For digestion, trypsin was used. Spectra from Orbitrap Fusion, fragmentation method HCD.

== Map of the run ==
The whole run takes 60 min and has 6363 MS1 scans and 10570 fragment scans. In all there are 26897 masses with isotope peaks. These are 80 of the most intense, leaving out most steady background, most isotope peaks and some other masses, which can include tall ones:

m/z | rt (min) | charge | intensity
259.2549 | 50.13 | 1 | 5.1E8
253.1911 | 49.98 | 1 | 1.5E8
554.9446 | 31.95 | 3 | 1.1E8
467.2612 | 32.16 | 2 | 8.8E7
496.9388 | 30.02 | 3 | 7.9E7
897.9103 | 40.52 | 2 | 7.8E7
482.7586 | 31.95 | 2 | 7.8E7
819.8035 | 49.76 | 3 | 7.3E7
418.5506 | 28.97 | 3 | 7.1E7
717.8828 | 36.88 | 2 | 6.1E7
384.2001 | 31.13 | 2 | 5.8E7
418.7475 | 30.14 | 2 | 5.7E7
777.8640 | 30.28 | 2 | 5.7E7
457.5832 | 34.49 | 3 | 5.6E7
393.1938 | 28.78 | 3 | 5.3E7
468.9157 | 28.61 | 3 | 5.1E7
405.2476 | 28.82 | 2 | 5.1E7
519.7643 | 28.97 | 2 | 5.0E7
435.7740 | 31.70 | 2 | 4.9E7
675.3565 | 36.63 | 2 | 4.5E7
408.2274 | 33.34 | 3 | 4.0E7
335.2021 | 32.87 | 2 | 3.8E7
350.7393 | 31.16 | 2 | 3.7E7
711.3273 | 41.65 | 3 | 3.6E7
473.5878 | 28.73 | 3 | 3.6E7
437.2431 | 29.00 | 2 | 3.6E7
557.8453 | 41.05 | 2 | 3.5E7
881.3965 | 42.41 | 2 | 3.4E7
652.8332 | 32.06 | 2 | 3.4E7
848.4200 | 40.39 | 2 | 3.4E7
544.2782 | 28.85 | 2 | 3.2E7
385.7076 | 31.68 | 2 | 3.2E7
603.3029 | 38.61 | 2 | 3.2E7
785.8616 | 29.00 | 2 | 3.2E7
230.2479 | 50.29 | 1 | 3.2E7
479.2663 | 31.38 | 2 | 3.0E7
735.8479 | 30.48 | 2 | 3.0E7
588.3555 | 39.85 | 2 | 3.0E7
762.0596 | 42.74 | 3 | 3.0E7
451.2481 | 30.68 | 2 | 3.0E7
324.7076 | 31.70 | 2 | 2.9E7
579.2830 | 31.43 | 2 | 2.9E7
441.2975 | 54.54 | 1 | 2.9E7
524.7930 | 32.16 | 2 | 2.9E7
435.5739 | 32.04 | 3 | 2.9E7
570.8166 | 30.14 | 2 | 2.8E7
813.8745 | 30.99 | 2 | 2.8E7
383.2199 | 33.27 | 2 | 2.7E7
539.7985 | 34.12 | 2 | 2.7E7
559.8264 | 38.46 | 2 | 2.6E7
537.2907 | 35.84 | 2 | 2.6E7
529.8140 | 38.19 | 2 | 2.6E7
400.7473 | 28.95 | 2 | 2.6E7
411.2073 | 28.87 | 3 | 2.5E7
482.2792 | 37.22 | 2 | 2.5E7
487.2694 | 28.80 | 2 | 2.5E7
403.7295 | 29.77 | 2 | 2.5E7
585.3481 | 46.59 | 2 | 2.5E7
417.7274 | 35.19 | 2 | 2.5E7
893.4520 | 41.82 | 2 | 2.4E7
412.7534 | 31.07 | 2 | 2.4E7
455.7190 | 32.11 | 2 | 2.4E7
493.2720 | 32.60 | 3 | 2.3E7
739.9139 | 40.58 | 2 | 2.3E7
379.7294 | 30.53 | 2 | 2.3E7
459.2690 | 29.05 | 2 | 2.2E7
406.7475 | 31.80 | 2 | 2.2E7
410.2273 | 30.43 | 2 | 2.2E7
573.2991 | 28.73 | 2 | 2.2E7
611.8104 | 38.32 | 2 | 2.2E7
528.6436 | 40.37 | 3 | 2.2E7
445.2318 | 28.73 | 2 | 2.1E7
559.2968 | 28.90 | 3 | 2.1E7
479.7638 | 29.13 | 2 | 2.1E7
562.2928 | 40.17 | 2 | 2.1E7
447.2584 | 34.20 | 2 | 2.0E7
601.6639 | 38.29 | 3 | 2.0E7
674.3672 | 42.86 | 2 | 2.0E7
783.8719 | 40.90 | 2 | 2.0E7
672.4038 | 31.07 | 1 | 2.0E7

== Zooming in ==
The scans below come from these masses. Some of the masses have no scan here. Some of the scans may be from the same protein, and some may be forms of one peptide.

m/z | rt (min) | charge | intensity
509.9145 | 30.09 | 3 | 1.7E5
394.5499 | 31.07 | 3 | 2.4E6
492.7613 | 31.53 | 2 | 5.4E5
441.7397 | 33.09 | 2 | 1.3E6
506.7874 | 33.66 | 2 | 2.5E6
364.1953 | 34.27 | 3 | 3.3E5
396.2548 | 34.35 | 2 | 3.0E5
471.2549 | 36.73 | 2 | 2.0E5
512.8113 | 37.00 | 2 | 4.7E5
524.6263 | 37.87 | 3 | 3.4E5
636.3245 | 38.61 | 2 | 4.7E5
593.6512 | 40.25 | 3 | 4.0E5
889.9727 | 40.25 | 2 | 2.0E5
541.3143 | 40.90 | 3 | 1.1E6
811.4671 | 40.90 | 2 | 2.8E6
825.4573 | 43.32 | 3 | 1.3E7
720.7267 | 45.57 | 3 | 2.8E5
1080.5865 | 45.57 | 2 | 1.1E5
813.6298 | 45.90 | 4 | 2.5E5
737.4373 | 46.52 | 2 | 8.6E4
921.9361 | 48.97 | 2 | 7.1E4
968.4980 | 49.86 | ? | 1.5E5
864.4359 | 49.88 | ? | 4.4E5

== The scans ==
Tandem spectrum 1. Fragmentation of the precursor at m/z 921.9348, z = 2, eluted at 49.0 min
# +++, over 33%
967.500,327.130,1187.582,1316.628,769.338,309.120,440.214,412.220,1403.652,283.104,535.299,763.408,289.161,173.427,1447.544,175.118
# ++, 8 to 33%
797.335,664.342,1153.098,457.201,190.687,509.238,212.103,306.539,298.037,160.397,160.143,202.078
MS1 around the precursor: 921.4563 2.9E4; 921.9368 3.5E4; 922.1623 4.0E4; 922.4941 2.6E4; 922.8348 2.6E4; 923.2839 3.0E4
Assignments: [(175.12, "y1"), (289.16, "y2"), (309.12, "b3-H2O"), (327.13, "b3"), (412.22, "a4"), (440.21, "b4"), (509.24, "b5-H2O"), (535.30, "y4"), (664.34, "y5"), (763.41, "y6"), (967.50, "y8"), (1187.58, "y10"), (1316.63, "y11"), (1403.65, "y12")]
Suggested sequence: [Gln->pyro-Glu]-QTNLSEGYGFVEFVNR
Reliability: confident

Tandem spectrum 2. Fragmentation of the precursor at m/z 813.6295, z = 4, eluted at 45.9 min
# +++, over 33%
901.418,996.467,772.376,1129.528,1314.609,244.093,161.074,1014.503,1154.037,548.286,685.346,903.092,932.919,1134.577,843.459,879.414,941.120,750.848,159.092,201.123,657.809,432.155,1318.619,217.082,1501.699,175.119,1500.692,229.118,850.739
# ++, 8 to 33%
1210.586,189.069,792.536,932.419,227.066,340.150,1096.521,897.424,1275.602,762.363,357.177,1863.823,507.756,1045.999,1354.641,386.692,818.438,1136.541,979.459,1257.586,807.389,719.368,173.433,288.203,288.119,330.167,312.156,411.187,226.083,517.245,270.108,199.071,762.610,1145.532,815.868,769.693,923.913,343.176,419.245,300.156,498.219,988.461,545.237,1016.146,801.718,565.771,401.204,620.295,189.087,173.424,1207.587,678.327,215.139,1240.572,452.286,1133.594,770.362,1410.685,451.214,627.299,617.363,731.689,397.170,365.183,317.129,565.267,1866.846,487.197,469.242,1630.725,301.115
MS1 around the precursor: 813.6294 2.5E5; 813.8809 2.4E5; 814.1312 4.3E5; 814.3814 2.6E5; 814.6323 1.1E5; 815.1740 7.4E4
Assignments: [(159.09, "imm(W)"), (175.12, "y1"), (229.12, "y5+++"), (288.20, "y2"), (300.16, "int. IDA"), (301.12, "int. GQD"), (312.16, "int. LES-H2O"), (330.17, "int. LES"), (343.18, "y5++"), (357.18, "int. QDL"), (386.69, "y6++"), (419.25, "y3"), (451.21, "y7++"), (487.20, "int. WGQD"), (507.76, "y8++"), (548.29, "y4"), (565.27, "y9++"), (565.77, "y9++ isotope"), (620.30, "y10-H2O++"), (657.81, "y11++"), (685.35, "y5"), (750.85, "y12++"), (762.61, "y26++++"), (772.38, "y6"), (901.42, "y7"), (923.91, "y15-NH3++"), (932.42, "y15++"), (932.92, "y15++ isotope"), (996.47, "y16++"), (1014.50, "y8"), (1046.00, "y17++"), (1129.53, "y9"), (1240.57, "b22++"), (1257.59, "y10"), (1314.61, "y11"), (1500.69, "y12"), (1501.70, "y12 isotope"), (1863.82, "y15")]
Suggested sequence: GM[Oxidation]QDLVSDIDAVKSFEWGQDLESHEMLR
Reliability: confident

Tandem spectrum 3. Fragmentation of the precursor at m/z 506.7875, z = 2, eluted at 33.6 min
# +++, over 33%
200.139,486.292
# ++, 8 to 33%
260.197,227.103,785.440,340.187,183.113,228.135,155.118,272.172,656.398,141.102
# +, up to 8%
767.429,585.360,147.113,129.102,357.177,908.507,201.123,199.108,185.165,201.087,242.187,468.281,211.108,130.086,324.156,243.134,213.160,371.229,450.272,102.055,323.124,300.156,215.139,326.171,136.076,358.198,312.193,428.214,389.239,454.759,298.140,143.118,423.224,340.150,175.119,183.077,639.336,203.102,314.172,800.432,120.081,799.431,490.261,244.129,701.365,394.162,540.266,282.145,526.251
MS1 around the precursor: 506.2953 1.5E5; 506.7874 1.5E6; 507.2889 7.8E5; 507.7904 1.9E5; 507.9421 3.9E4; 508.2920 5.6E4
Assignments: [(102.06, "imm(E)"), (129.10, "y1-H2O"), (130.09, "y1-NH3"), (147.11, "y1"), (183.08, "int. EA-H2O"), (199.11, "int. PE-CO"), (200.14, "a2"), (201.09, "int. EA"), (211.11, "b2-NH3"), (215.14, "int. IE-CO"), (227.10, "int. PE"), (228.14, "b2"), (242.19, "y2-H2O"), (243.13, "int. IE"), (260.20, "y2"), (282.15, "int. EAV-H2O"), (300.16, "int. EAV"), (314.17, "int. IEA"), (326.17, "int. VPE"), (340.15, "b3-NH3"), (340.19, "int. PEL"), (357.18, "b3"), (371.23, "y3-H2O"), (389.24, "y3"), (428.21, "b4"), (468.28, "y4-H2O"), (486.29, "y4"), (585.36, "y5"), (656.40, "y6"), (767.43, "y7-H2O"), (785.44, "y7")]
Suggested sequence: NIEAVPELK
Reliability: confident

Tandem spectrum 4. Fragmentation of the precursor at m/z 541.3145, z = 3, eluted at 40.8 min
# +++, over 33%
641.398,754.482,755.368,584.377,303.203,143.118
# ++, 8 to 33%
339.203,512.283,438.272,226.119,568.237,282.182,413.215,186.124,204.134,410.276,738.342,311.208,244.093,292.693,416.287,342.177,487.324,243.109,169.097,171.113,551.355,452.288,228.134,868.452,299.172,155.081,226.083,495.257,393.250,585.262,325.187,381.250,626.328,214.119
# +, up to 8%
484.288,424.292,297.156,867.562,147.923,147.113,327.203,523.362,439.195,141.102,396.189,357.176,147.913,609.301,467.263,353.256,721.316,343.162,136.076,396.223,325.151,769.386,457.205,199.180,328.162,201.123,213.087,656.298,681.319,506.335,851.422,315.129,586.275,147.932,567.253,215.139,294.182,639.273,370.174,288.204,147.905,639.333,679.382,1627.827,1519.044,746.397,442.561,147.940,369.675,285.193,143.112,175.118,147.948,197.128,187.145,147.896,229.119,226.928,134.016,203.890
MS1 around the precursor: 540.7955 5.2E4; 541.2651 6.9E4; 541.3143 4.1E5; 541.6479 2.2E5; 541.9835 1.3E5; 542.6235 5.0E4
Assignments: [(141.10, "int. PA-CO"), (143.12, "a2"), (147.11, "y1"), (155.08, "int. GP"), (169.10, "int. PA"), (171.11, "b2"), (186.12, "y2-H2O"), (204.13, "y2"), (214.12, "int. NV"), (226.08, "int. NE-H2O"), (226.12, "int. GPA"), (228.13, "int. VQ"), (243.11, "int. QN"), (244.09, "int. NE"), (282.18, "int. PAL"), (285.19, "y3-H2O"), (292.69, "y6++"), (299.17, "b3"), (303.20, "y3"), (325.15, "int. VNE-H2O"), (328.16, "int. NVN"), (339.20, "int. IGPA"), (342.18, "int. VQN"), (343.16, "int. VNE"), (357.18, "int. NEI"), (381.25, "int. IIGP"), (396.19, "b4-NH3"), (413.22, "b4"), (416.29, "y4"), (438.27, "int. PALVG"), (457.21, "int. NVNE"), (484.29, "a5"), (487.32, "y5"), (495.26, "b5-NH3"), (512.28, "b5"), (584.38, "y6"), (609.30, "b6-NH3"), (626.33, "b6"), (641.40, "y7"), (738.34, "b7-NH3"), (754.48, "y8"), (755.37, "b7"), (851.42, "b8-NH3"), (867.56, "y9"), (868.45, "b8")]
Suggested sequence: AVQNVNEIIGPALVGK
Reliability: confident

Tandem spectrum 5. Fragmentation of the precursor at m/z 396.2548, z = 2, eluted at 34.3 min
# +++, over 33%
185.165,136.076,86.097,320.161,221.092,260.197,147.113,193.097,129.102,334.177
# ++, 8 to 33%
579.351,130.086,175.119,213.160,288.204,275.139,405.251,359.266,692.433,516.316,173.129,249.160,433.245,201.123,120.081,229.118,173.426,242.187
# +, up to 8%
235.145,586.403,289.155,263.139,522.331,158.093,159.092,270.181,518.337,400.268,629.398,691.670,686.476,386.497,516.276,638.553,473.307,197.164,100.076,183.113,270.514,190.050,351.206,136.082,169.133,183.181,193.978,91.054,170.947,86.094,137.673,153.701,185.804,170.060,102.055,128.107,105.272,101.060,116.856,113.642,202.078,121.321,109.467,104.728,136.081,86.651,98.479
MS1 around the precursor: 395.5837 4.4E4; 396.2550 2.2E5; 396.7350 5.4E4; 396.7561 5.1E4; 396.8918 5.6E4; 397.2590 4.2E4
Assignments: [(86.10, "imm(L/I)"), (129.10, "y1-H2O"), (130.09, "y1-NH3"), (136.08, "imm(Y)"), (147.11, "y1"), (185.17, "a2"), (193.10, "int. GY-CO"), (213.16, "b2"), (221.09, "int. GY"), (235.15, "int. YV-CO"), (242.19, "a3"), (260.20, "y2"), (263.14, "int. YV"), (270.18, "b3"), (320.16, "int. GYV"), (334.18, "int. LGY"), (359.27, "y3"), (405.25, "a4"), (433.25, "b4"), (522.33, "y4"), (579.35, "y5"), (692.43, "y6")]
Suggested sequence: VLGYVLK
Reliability: confident

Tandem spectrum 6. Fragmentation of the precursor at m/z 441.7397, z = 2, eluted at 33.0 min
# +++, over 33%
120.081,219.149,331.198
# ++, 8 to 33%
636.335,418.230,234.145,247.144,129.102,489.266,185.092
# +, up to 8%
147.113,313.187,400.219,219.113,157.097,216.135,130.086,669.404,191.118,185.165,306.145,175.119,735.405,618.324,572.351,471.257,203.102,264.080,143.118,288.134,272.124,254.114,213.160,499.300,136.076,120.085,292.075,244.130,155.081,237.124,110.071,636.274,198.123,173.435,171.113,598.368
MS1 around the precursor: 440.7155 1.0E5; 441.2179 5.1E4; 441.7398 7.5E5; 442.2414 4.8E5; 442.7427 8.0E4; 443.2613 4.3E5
Assignments: [(120.08, "imm(F)"), (129.10, "y1-H2O"), (130.09, "y1-NH3"), (147.11, "y1"), (157.10, "int. SP-CO"), (185.09, "int. SP"), (191.12, "int. FA-CO"), (216.14, "y2-H2O"), (219.11, "int. FA"), (219.15, "a2"), (234.15, "y2"), (247.14, "b2"), (254.11, "int. SPS-H2O"), (272.12, "int. SPS"), (288.13, "int. FAS-H2O"), (306.15, "int. FAS"), (313.19, "y3-H2O"), (331.20, "y3"), (400.22, "y4-H2O"), (418.23, "y4"), (471.26, "y5-H2O"), (489.27, "y5"), (618.32, "y6-H2O"), (636.34, "y6"), (735.41, "y7")]
Suggested sequence: FVFASPSK
Reliability: confident

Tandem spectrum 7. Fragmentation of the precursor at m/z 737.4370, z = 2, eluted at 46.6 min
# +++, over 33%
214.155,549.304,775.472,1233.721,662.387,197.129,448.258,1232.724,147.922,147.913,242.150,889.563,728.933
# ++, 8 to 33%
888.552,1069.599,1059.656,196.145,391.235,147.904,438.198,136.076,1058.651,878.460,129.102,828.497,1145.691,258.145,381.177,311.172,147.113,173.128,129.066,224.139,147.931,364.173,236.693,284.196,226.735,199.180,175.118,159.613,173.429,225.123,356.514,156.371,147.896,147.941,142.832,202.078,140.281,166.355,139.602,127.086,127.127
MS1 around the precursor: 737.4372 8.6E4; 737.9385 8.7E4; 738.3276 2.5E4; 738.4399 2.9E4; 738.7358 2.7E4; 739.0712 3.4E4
Assignments: [(129.10, "y1-H2O"), (147.11, "y1"), (214.16, "a2"), (224.14, "b2-H2O"), (225.12, "b2-NH3"), (242.15, "b2"), (258.15, "int. SGL"), (284.20, "int. GLL"), (311.17, "b3-H2O"), (391.24, "y3"), (448.26, "y4"), (549.30, "y5"), (662.39, "y6"), (775.47, "y7"), (888.55, "y8"), (1058.65, "y10"), (1059.66, "y10 isotope"), (1145.69, "y11"), (1232.72, "y12"), (1233.72, "y12 isotope")]
Suggested sequence: QLSSGLLLITGPFK
Reliability: confident

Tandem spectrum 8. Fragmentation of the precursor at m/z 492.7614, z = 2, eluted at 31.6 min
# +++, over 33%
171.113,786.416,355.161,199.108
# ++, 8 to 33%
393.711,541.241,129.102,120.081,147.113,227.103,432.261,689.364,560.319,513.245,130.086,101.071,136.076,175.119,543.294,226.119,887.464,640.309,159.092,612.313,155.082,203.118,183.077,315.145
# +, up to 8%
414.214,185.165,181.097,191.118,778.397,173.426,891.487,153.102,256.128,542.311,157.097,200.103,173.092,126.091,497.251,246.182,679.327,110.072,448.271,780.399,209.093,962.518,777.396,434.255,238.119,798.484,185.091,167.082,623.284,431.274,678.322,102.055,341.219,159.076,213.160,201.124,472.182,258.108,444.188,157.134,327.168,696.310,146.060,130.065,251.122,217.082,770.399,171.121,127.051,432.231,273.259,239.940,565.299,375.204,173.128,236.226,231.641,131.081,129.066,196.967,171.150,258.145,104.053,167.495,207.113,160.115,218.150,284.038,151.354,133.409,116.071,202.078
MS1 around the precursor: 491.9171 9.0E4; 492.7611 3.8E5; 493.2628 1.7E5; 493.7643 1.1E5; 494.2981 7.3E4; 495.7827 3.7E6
Assignments: [(101.07, "imm(Q)"), (102.06, "imm(E)"), (129.10, "y1-H2O"), (130.09, "y1-NH3"), (147.11, "y1"), (159.09, "imm(W)"), (171.11, "a2"), (181.10, "b2-H2O"), (199.11, "b2"), (209.09, "int. PE-H2O"), (227.10, "int. PE"), (246.18, "y2"), (258.11, "int. EQ"), (315.15, "int. QW"), (355.16, "int. PEQ"), (393.71, "y6++"), (414.21, "int. QWV"), (432.26, "y3"), (444.19, "int. EQW"), (541.24, "int. PEQW"), (542.31, "y4-H2O"), (543.29, "y4-NH3"), (560.32, "y4"), (640.31, "int. PEQWV"), (689.36, "y5"), (786.42, "y6"), (887.46, "y7")]
Suggested sequence: PTPEQWVK
Reliability: confident

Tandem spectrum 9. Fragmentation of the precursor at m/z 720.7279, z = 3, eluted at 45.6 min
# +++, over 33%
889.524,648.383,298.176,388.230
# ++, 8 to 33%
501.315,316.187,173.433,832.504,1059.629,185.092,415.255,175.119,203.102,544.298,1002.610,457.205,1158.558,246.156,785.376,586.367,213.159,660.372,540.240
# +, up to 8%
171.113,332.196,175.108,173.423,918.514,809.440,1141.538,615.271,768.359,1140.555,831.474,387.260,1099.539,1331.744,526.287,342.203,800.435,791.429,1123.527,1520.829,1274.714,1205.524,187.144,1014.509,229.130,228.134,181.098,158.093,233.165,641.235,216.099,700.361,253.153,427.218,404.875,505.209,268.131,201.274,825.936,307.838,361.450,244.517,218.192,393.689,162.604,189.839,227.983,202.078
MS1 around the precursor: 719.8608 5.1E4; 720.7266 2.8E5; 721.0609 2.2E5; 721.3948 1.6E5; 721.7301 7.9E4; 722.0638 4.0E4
Assignments: [(158.09, "y1-NH3"), (171.11, "int. GI"), (175.11, "a2"), (175.12, "y1"), (185.09, "b2-H2O"), (203.10, "b2"), (213.16, "int. LV"), (216.10, "int. NT"), (228.13, "int. GIG"), (229.13, "y2-NH3"), (246.16, "y2"), (298.18, "b3-H2O"), (316.19, "b3"), (332.20, "int. LAF"), (342.20, "int. LVE"), (387.26, "a4"), (388.23, "y4"), (415.26, "b4"), (427.22, "int. VEPT"), (457.21, "int. PTSGN"), (501.32, "y5"), (526.29, "b5-H2O"), (544.30, "b5"), (648.38, "y6"), (800.44, "y17-NH3++"), (832.50, "y8"), (889.52, "y9"), (1002.61, "y10"), (1059.63, "y11"), (1140.56, "b12-H2O"), (1141.54, "b12-NH3"), (1158.56, "b12"), (1274.71, "y13"), (1331.74, "y14")]
Suggested sequence: TTLVEPTSGNTGIGLAFIAAAR
Reliability: confident

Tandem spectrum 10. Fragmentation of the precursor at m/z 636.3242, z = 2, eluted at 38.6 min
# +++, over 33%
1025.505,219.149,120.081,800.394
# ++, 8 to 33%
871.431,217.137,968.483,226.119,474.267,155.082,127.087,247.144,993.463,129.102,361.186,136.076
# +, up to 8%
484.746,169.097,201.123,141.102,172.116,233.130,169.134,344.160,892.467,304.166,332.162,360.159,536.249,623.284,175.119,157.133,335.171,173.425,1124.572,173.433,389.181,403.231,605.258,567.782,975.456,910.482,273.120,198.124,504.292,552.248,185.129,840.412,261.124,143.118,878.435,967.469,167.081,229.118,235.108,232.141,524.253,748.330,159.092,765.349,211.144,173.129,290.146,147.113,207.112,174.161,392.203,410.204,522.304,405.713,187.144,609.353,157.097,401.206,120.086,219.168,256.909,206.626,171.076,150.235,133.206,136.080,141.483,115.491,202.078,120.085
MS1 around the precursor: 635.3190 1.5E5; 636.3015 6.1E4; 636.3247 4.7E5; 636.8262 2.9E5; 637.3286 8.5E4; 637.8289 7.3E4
Assignments: [(120.08, "imm(F)"), (127.09, "int. GP-CO"), (129.10, "int. VG-CO"), (136.08, "imm(Y)"), (141.10, "int. PA-CO"), (155.08, "int. GP"), (157.10, "int. VG"), (157.13, "int. AI-CO"), (169.10, "int. PA"), (185.13, "int. AI"), (207.11, "int. AY-CO"), (219.15, "a2"), (226.12, "int. GPA"), (235.11, "int. AY"), (247.14, "b2"), (273.12, "y2-NH3"), (290.15, "y2"), (304.17, "b3"), (332.16, "int. PAY"), (389.18, "int. GPAY"), (403.23, "y3"), (474.27, "y4"), (484.75, "y8++"), (504.29, "int. YAIR"), (800.39, "y6"), (871.43, "y7"), (968.48, "y8"), (1025.51, "y9"), (1124.57, "y10")]
Suggested sequence: FVGPAYYAIRD
Reliability: confident

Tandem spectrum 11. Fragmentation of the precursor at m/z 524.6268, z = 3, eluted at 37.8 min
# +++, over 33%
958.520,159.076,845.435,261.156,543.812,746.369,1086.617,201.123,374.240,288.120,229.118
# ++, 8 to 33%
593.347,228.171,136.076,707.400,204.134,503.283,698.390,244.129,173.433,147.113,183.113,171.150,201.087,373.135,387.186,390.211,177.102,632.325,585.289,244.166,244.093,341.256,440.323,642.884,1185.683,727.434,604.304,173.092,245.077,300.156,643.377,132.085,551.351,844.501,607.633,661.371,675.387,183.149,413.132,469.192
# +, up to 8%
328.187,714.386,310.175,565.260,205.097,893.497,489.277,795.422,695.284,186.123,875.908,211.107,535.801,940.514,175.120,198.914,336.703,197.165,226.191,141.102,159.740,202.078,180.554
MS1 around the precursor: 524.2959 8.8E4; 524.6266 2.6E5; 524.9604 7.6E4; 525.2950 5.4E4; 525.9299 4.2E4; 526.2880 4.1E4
Assignments: [(147.11, "y1"), (186.12, "y2-H2O"), (201.12, "int. EV-CO"), (204.13, "y2"), (211.11, "int. EV-H2O"), (229.12, "int. EV"), (244.09, "int. NQ[Deamidated]"), (244.13, "y3-NH3"), (261.16, "y3"), (300.16, "int. ELG"), (341.26, "int. VIK"), (373.14, "int. NQ[Deamidated]E"), (374.24, "y4"), (503.28, "y5"), (543.81, "y10++"), (632.33, "y6"), (727.43, "b7"), (746.37, "y7"), (845.44, "y8"), (940.51, "y9-H2O"), (958.52, "y9"), (1086.62, "y10")]
Suggested sequence: SGEVIKIVNQ[Deamidated]ELGGK
Reliability: leaning
Alternative assignments: SGEIVKIVNQ[Deamidated]ELGGK - doubtful; SGEVIKIVN[Deamidated]QELGGK - doubtful

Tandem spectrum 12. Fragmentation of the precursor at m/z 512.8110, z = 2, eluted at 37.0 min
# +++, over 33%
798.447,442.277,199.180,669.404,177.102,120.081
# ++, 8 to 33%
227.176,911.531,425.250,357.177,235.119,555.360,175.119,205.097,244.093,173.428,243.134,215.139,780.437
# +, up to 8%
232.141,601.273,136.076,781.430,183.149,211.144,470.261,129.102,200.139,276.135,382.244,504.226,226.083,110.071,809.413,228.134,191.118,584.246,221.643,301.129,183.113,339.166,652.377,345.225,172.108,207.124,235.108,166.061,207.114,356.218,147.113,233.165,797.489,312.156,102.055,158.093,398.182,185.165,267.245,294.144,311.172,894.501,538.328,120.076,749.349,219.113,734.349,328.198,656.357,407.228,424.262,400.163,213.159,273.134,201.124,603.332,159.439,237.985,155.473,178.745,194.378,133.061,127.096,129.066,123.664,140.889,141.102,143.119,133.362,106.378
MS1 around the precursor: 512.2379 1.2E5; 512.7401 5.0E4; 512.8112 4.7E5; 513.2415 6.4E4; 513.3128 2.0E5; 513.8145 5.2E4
Assignments: [(102.06, "imm(E)"), (158.09, "y1-NH3"), (175.12, "y1"), (183.15, "int. IP-CO"), (199.18, "a2"), (200.14, "int. NI-CO"), (211.14, "int. IP"), (215.14, "int. LE-CO"), (221.64, "y4++"), (226.08, "int. EN-H2O"), (227.18, "b2"), (228.13, "int. NI"), (232.14, "y2"), (243.13, "int. LE"), (244.09, "int. EN"), (328.20, "y3-NH3"), (339.17, "int. LEN-H2O"), (345.23, "y3"), (356.22, "b3"), (357.18, "int. LEN"), (425.25, "y4-NH3"), (442.28, "y4"), (470.26, "b4"), (555.36, "y5"), (652.38, "y6-NH3"), (669.40, "y6"), (780.44, "y7-H2O"), (798.45, "y7"), (894.50, "y8-NH3"), (911.53, "y8")]
Suggested sequence: ILENIPLGR
Reliability: confident

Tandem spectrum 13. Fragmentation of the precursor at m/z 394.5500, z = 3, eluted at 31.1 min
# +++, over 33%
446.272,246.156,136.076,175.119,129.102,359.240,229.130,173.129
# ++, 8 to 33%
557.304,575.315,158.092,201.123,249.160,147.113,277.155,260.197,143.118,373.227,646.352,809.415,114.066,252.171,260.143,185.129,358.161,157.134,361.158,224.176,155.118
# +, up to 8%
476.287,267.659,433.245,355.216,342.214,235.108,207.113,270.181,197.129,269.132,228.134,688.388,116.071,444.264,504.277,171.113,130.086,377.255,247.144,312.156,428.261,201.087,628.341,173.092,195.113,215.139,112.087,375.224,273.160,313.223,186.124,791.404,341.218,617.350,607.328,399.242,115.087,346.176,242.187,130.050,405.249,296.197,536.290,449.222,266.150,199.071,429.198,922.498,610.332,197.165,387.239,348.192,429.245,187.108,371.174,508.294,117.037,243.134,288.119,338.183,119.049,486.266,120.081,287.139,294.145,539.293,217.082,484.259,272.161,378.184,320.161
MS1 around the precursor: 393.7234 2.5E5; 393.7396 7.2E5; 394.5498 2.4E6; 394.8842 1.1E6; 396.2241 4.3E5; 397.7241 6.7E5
Assignments: [(112.09, "imm(R-NH3)"), (136.08, "imm(Y)"), (157.13, "int. LA-CO"), (158.09, "y1-NH3"), (173.09, "int. AE-CO"), (173.13, "int. SL-CO"), (175.12, "y1"), (185.13, "int. LA"), (199.07, "int. ES-H2O"), (201.09, "int. AE"), (201.12, "int. SL"), (207.11, "int. YA-CO"), (217.08, "int. ES"), (229.13, "y2-NH3"), (235.11, "int. YA"), (242.19, "int. KL"), (246.16, "y2"), (249.16, "int. LY-CO"), (260.14, "b2"), (272.16, "int. SLA"), (277.16, "int. LY"), (288.12, "int. AES"), (342.21, "y3-NH3"), (348.19, "int. LYA"), (355.22, "b3-H2O"), (359.24, "y3"), (373.23, "b3"), (405.25, "int. KLY"), (428.26, "y4-H2O"), (429.25, "y4-NH3"), (446.27, "y4"), (476.29, "int. KLYA"), (508.29, "a4"), (536.29, "b4"), (557.30, "y5-H2O"), (575.32, "y5"), (607.33, "b5"), (628.34, "y6-H2O"), (646.35, "y6"), (791.40, "y7-H2O"), (809.42, "y7"), (922.50, "y8")]
Suggested sequence: MKLYAESLAR
Reliability: confident

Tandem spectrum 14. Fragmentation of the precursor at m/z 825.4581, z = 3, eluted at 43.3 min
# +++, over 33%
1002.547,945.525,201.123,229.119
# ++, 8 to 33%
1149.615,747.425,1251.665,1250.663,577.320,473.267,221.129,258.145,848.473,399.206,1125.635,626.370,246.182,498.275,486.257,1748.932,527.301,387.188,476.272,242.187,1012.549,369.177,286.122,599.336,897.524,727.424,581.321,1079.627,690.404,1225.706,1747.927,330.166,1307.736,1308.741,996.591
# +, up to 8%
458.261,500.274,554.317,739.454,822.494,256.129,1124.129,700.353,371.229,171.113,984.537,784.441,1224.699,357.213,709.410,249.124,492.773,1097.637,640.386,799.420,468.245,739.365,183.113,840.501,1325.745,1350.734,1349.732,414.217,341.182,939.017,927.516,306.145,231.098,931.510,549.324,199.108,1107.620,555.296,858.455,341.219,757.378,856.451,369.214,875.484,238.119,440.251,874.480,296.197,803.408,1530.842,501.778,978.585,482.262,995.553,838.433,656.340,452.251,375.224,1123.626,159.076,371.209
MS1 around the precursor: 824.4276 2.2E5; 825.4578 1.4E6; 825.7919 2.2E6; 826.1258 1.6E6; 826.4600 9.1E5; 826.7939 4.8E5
Assignments: [(159.08, "int. TG"), (171.11, "int. GL"), (199.11, "int. PT"), (201.12, "a2"), (221.13, "int. TF-CO"), (229.12, "b2"), (231.10, "int. ET"), (238.12, "int. GPT-H2O"), (242.19, "int. LK"), (246.18, "y2"), (249.12, "int. TF"), (256.13, "int. GPT"), (258.15, "int. TGV"), (286.12, "int. PGM"), (306.15, "int. TFG"), (330.17, "b3"), (357.21, "y3-H2O"), (369.18, "b4-H2O"), (369.21, "int. PTGL"), (371.23, "int. TGVL"), (375.22, "y3"), (387.19, "b4"), (399.21, "int. PGML"), (414.22, "int. KPGM"), (458.26, "y4-H2O"), (468.25, "b5-H2O"), (473.27, "y9++"), (476.27, "y4"), (486.26, "b5"), (492.77, "y10-H2O++"), (498.28, "int. PGMLV"), (501.78, "y10++"), (554.32, "b11-H2O++"), (577.32, "y5"), (599.34, "b6"), (690.40, "y6"), (747.43, "y7"), (848.47, "y8"), (927.52, "y9-H2O"), (945.53, "y9"), (984.54, "y10-H2O"), (1002.55, "y10"), (1012.55, "b10"), (1097.64, "a11"), (1107.62, "b11-H2O"), (1123.63, "y22++"), (1124.13, "y22++ isotope"), (1125.64, "b11"), (1149.62, "y11"), (1224.70, "b12"), (1225.71, "b12 isotope"), (1250.66, "y12"), (1251.67, "y12 isotope"), (1307.74, "b13-H2O"), (1308.74, "b13-H2O isotope"), (1325.75, "b13"), (1349.73, "y13"), (1350.73, "y13 isotope"), (1747.93, "y17"), (1748.93, "y17 isotope")]
Suggested sequence: VETGVLKPGMLVTFGPTGLTTEVK
Reliability: confident

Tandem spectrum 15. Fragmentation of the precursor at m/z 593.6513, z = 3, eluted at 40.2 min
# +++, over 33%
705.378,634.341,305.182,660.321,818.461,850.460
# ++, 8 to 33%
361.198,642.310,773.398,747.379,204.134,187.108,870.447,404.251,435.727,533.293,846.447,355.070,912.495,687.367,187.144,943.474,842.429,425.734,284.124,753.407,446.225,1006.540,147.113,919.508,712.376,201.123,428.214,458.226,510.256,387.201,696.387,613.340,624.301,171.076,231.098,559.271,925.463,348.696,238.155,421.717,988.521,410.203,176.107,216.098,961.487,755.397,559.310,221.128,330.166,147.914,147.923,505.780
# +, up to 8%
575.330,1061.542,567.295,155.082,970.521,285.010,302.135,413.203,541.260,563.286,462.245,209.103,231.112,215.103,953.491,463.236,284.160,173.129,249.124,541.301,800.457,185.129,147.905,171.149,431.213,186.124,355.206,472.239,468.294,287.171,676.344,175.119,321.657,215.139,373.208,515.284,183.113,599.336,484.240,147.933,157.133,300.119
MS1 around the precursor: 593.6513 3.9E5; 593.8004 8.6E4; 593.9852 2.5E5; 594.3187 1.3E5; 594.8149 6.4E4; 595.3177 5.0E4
Assignments: [(147.11, "y1"), (157.13, "int. LA-CO"), (173.13, "int. IS-CO"), (183.11, "int. IS-H2O"), (185.13, "int. LA"), (186.12, "y2-H2O"), (187.11, "a2"), (187.14, "int. TI-CO"), (201.12, "int. IS"), (204.13, "y2"), (215.10, "b2"), (215.14, "int. TI"), (231.10, "int. TE"), (284.12, "int. ATE-H2O"), (287.17, "y3-H2O"), (302.14, "int. ATE"), (305.18, "y3"), (321.66, "b6-H2O++"), (330.17, "int. TEV"), (373.21, "int. STLA"), (387.20, "b7++"), (404.25, "y4"), (421.72, "b8-H2O++"), (431.21, "int. DTTI"), (446.23, "int. KDTT"), (458.23, "b4"), (472.24, "b9-H2O++"), (515.28, "y5-H2O"), (533.29, "y5"), (541.26, "b5-H2O"), (559.27, "b5"), (634.34, "y6"), (642.31, "b6-H2O"), (660.32, "b6"), (687.37, "y7-H2O"), (705.38, "y7"), (755.40, "b7-H2O"), (773.40, "b7"), (800.46, "y8-H2O"), (818.46, "y8"), (842.43, "b8-H2O"), (919.51, "y9"), (943.47, "b9-H2O"), (961.49, "b9"), (1006.54, "y10")]
Suggested sequence: DVKDTTISTLATEVTGK
Reliability: confident

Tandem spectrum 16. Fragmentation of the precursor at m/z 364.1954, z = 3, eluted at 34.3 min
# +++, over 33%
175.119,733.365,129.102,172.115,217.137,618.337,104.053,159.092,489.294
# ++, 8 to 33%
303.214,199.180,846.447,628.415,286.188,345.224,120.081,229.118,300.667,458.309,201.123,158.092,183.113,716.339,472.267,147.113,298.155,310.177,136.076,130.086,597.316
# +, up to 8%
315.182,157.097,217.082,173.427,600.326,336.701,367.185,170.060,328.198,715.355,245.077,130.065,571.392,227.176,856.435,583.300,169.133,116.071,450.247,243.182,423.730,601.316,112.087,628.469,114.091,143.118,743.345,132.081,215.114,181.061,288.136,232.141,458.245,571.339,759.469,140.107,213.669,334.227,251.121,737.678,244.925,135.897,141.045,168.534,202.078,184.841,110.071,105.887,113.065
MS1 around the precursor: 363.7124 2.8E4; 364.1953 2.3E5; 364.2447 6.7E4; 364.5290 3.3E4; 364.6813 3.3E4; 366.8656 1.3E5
Assignments: [(104.05, "imm(M)"), (112.09, "imm(R-NH3)"), (158.09, "y1-NH3"), (159.09, "imm(W)"), (175.12, "y1"), (199.18, "int. IL-CO"), (201.12, "int. LD-CO"), (217.08, "int. DE-CO"), (217.14, "a2"), (227.18, "int. IL"), (229.12, "int. LD"), (245.08, "int. DE"), (286.19, "y2-NH3"), (300.67, "y4-H2O++"), (303.21, "y2"), (315.18, "int. WK"), (367.19, "y5++"), (423.73, "y6++"), (472.27, "y3-NH3"), (489.29, "y3"), (600.33, "y4-H2O"), (601.32, "y4-NH3"), (618.34, "y4"), (715.36, "y5-H2O"), (716.34, "y5-NH3"), (733.37, "y5"), (846.45, "y6")]
Suggested sequence: MILDEWKR
Reliability: tentative
Alternative assignments: MILDWEKR - doubtful
These differ by one swap of neighbours.

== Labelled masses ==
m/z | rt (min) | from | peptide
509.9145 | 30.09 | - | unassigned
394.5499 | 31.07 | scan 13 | MKLYAESLAR
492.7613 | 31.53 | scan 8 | PTPEQWVK
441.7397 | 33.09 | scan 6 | FVFASPSK
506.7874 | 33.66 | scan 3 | NIEAVPELK
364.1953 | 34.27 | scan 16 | MILDEWKR (only a guess)
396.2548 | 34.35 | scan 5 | VLGYVLK
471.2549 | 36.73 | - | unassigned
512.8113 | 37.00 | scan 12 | ILENIPLGR
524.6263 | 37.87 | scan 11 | SGEVIKIVNQ[Deamidated]ELGGK (uncertain)
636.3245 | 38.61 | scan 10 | FVGPAYYAIRD
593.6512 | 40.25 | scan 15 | DVKDTTISTLATEVTGK
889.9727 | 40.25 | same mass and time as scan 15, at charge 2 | DVKDTTISTLATEVTGK
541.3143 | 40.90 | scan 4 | AVQNVNEIIGPALVGK
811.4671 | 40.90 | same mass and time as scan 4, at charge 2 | AVQNVNEIIGPALVGK
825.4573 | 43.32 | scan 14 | VETGVLKPGMLVTFGPTGLTTEVK
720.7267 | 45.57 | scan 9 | TTLVEPTSGNTGIGLAFIAAAR
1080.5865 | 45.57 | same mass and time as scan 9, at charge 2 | TTLVEPTSGNTGIGLAFIAAAR
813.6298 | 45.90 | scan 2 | GM[Oxidation]QDLVSDIDAVKSFEWGQDLESHEMLR
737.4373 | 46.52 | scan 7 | QLSSGLLLITGPFK
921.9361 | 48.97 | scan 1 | [Gln->pyro-Glu]-QTNLSEGYGFVEFVNR
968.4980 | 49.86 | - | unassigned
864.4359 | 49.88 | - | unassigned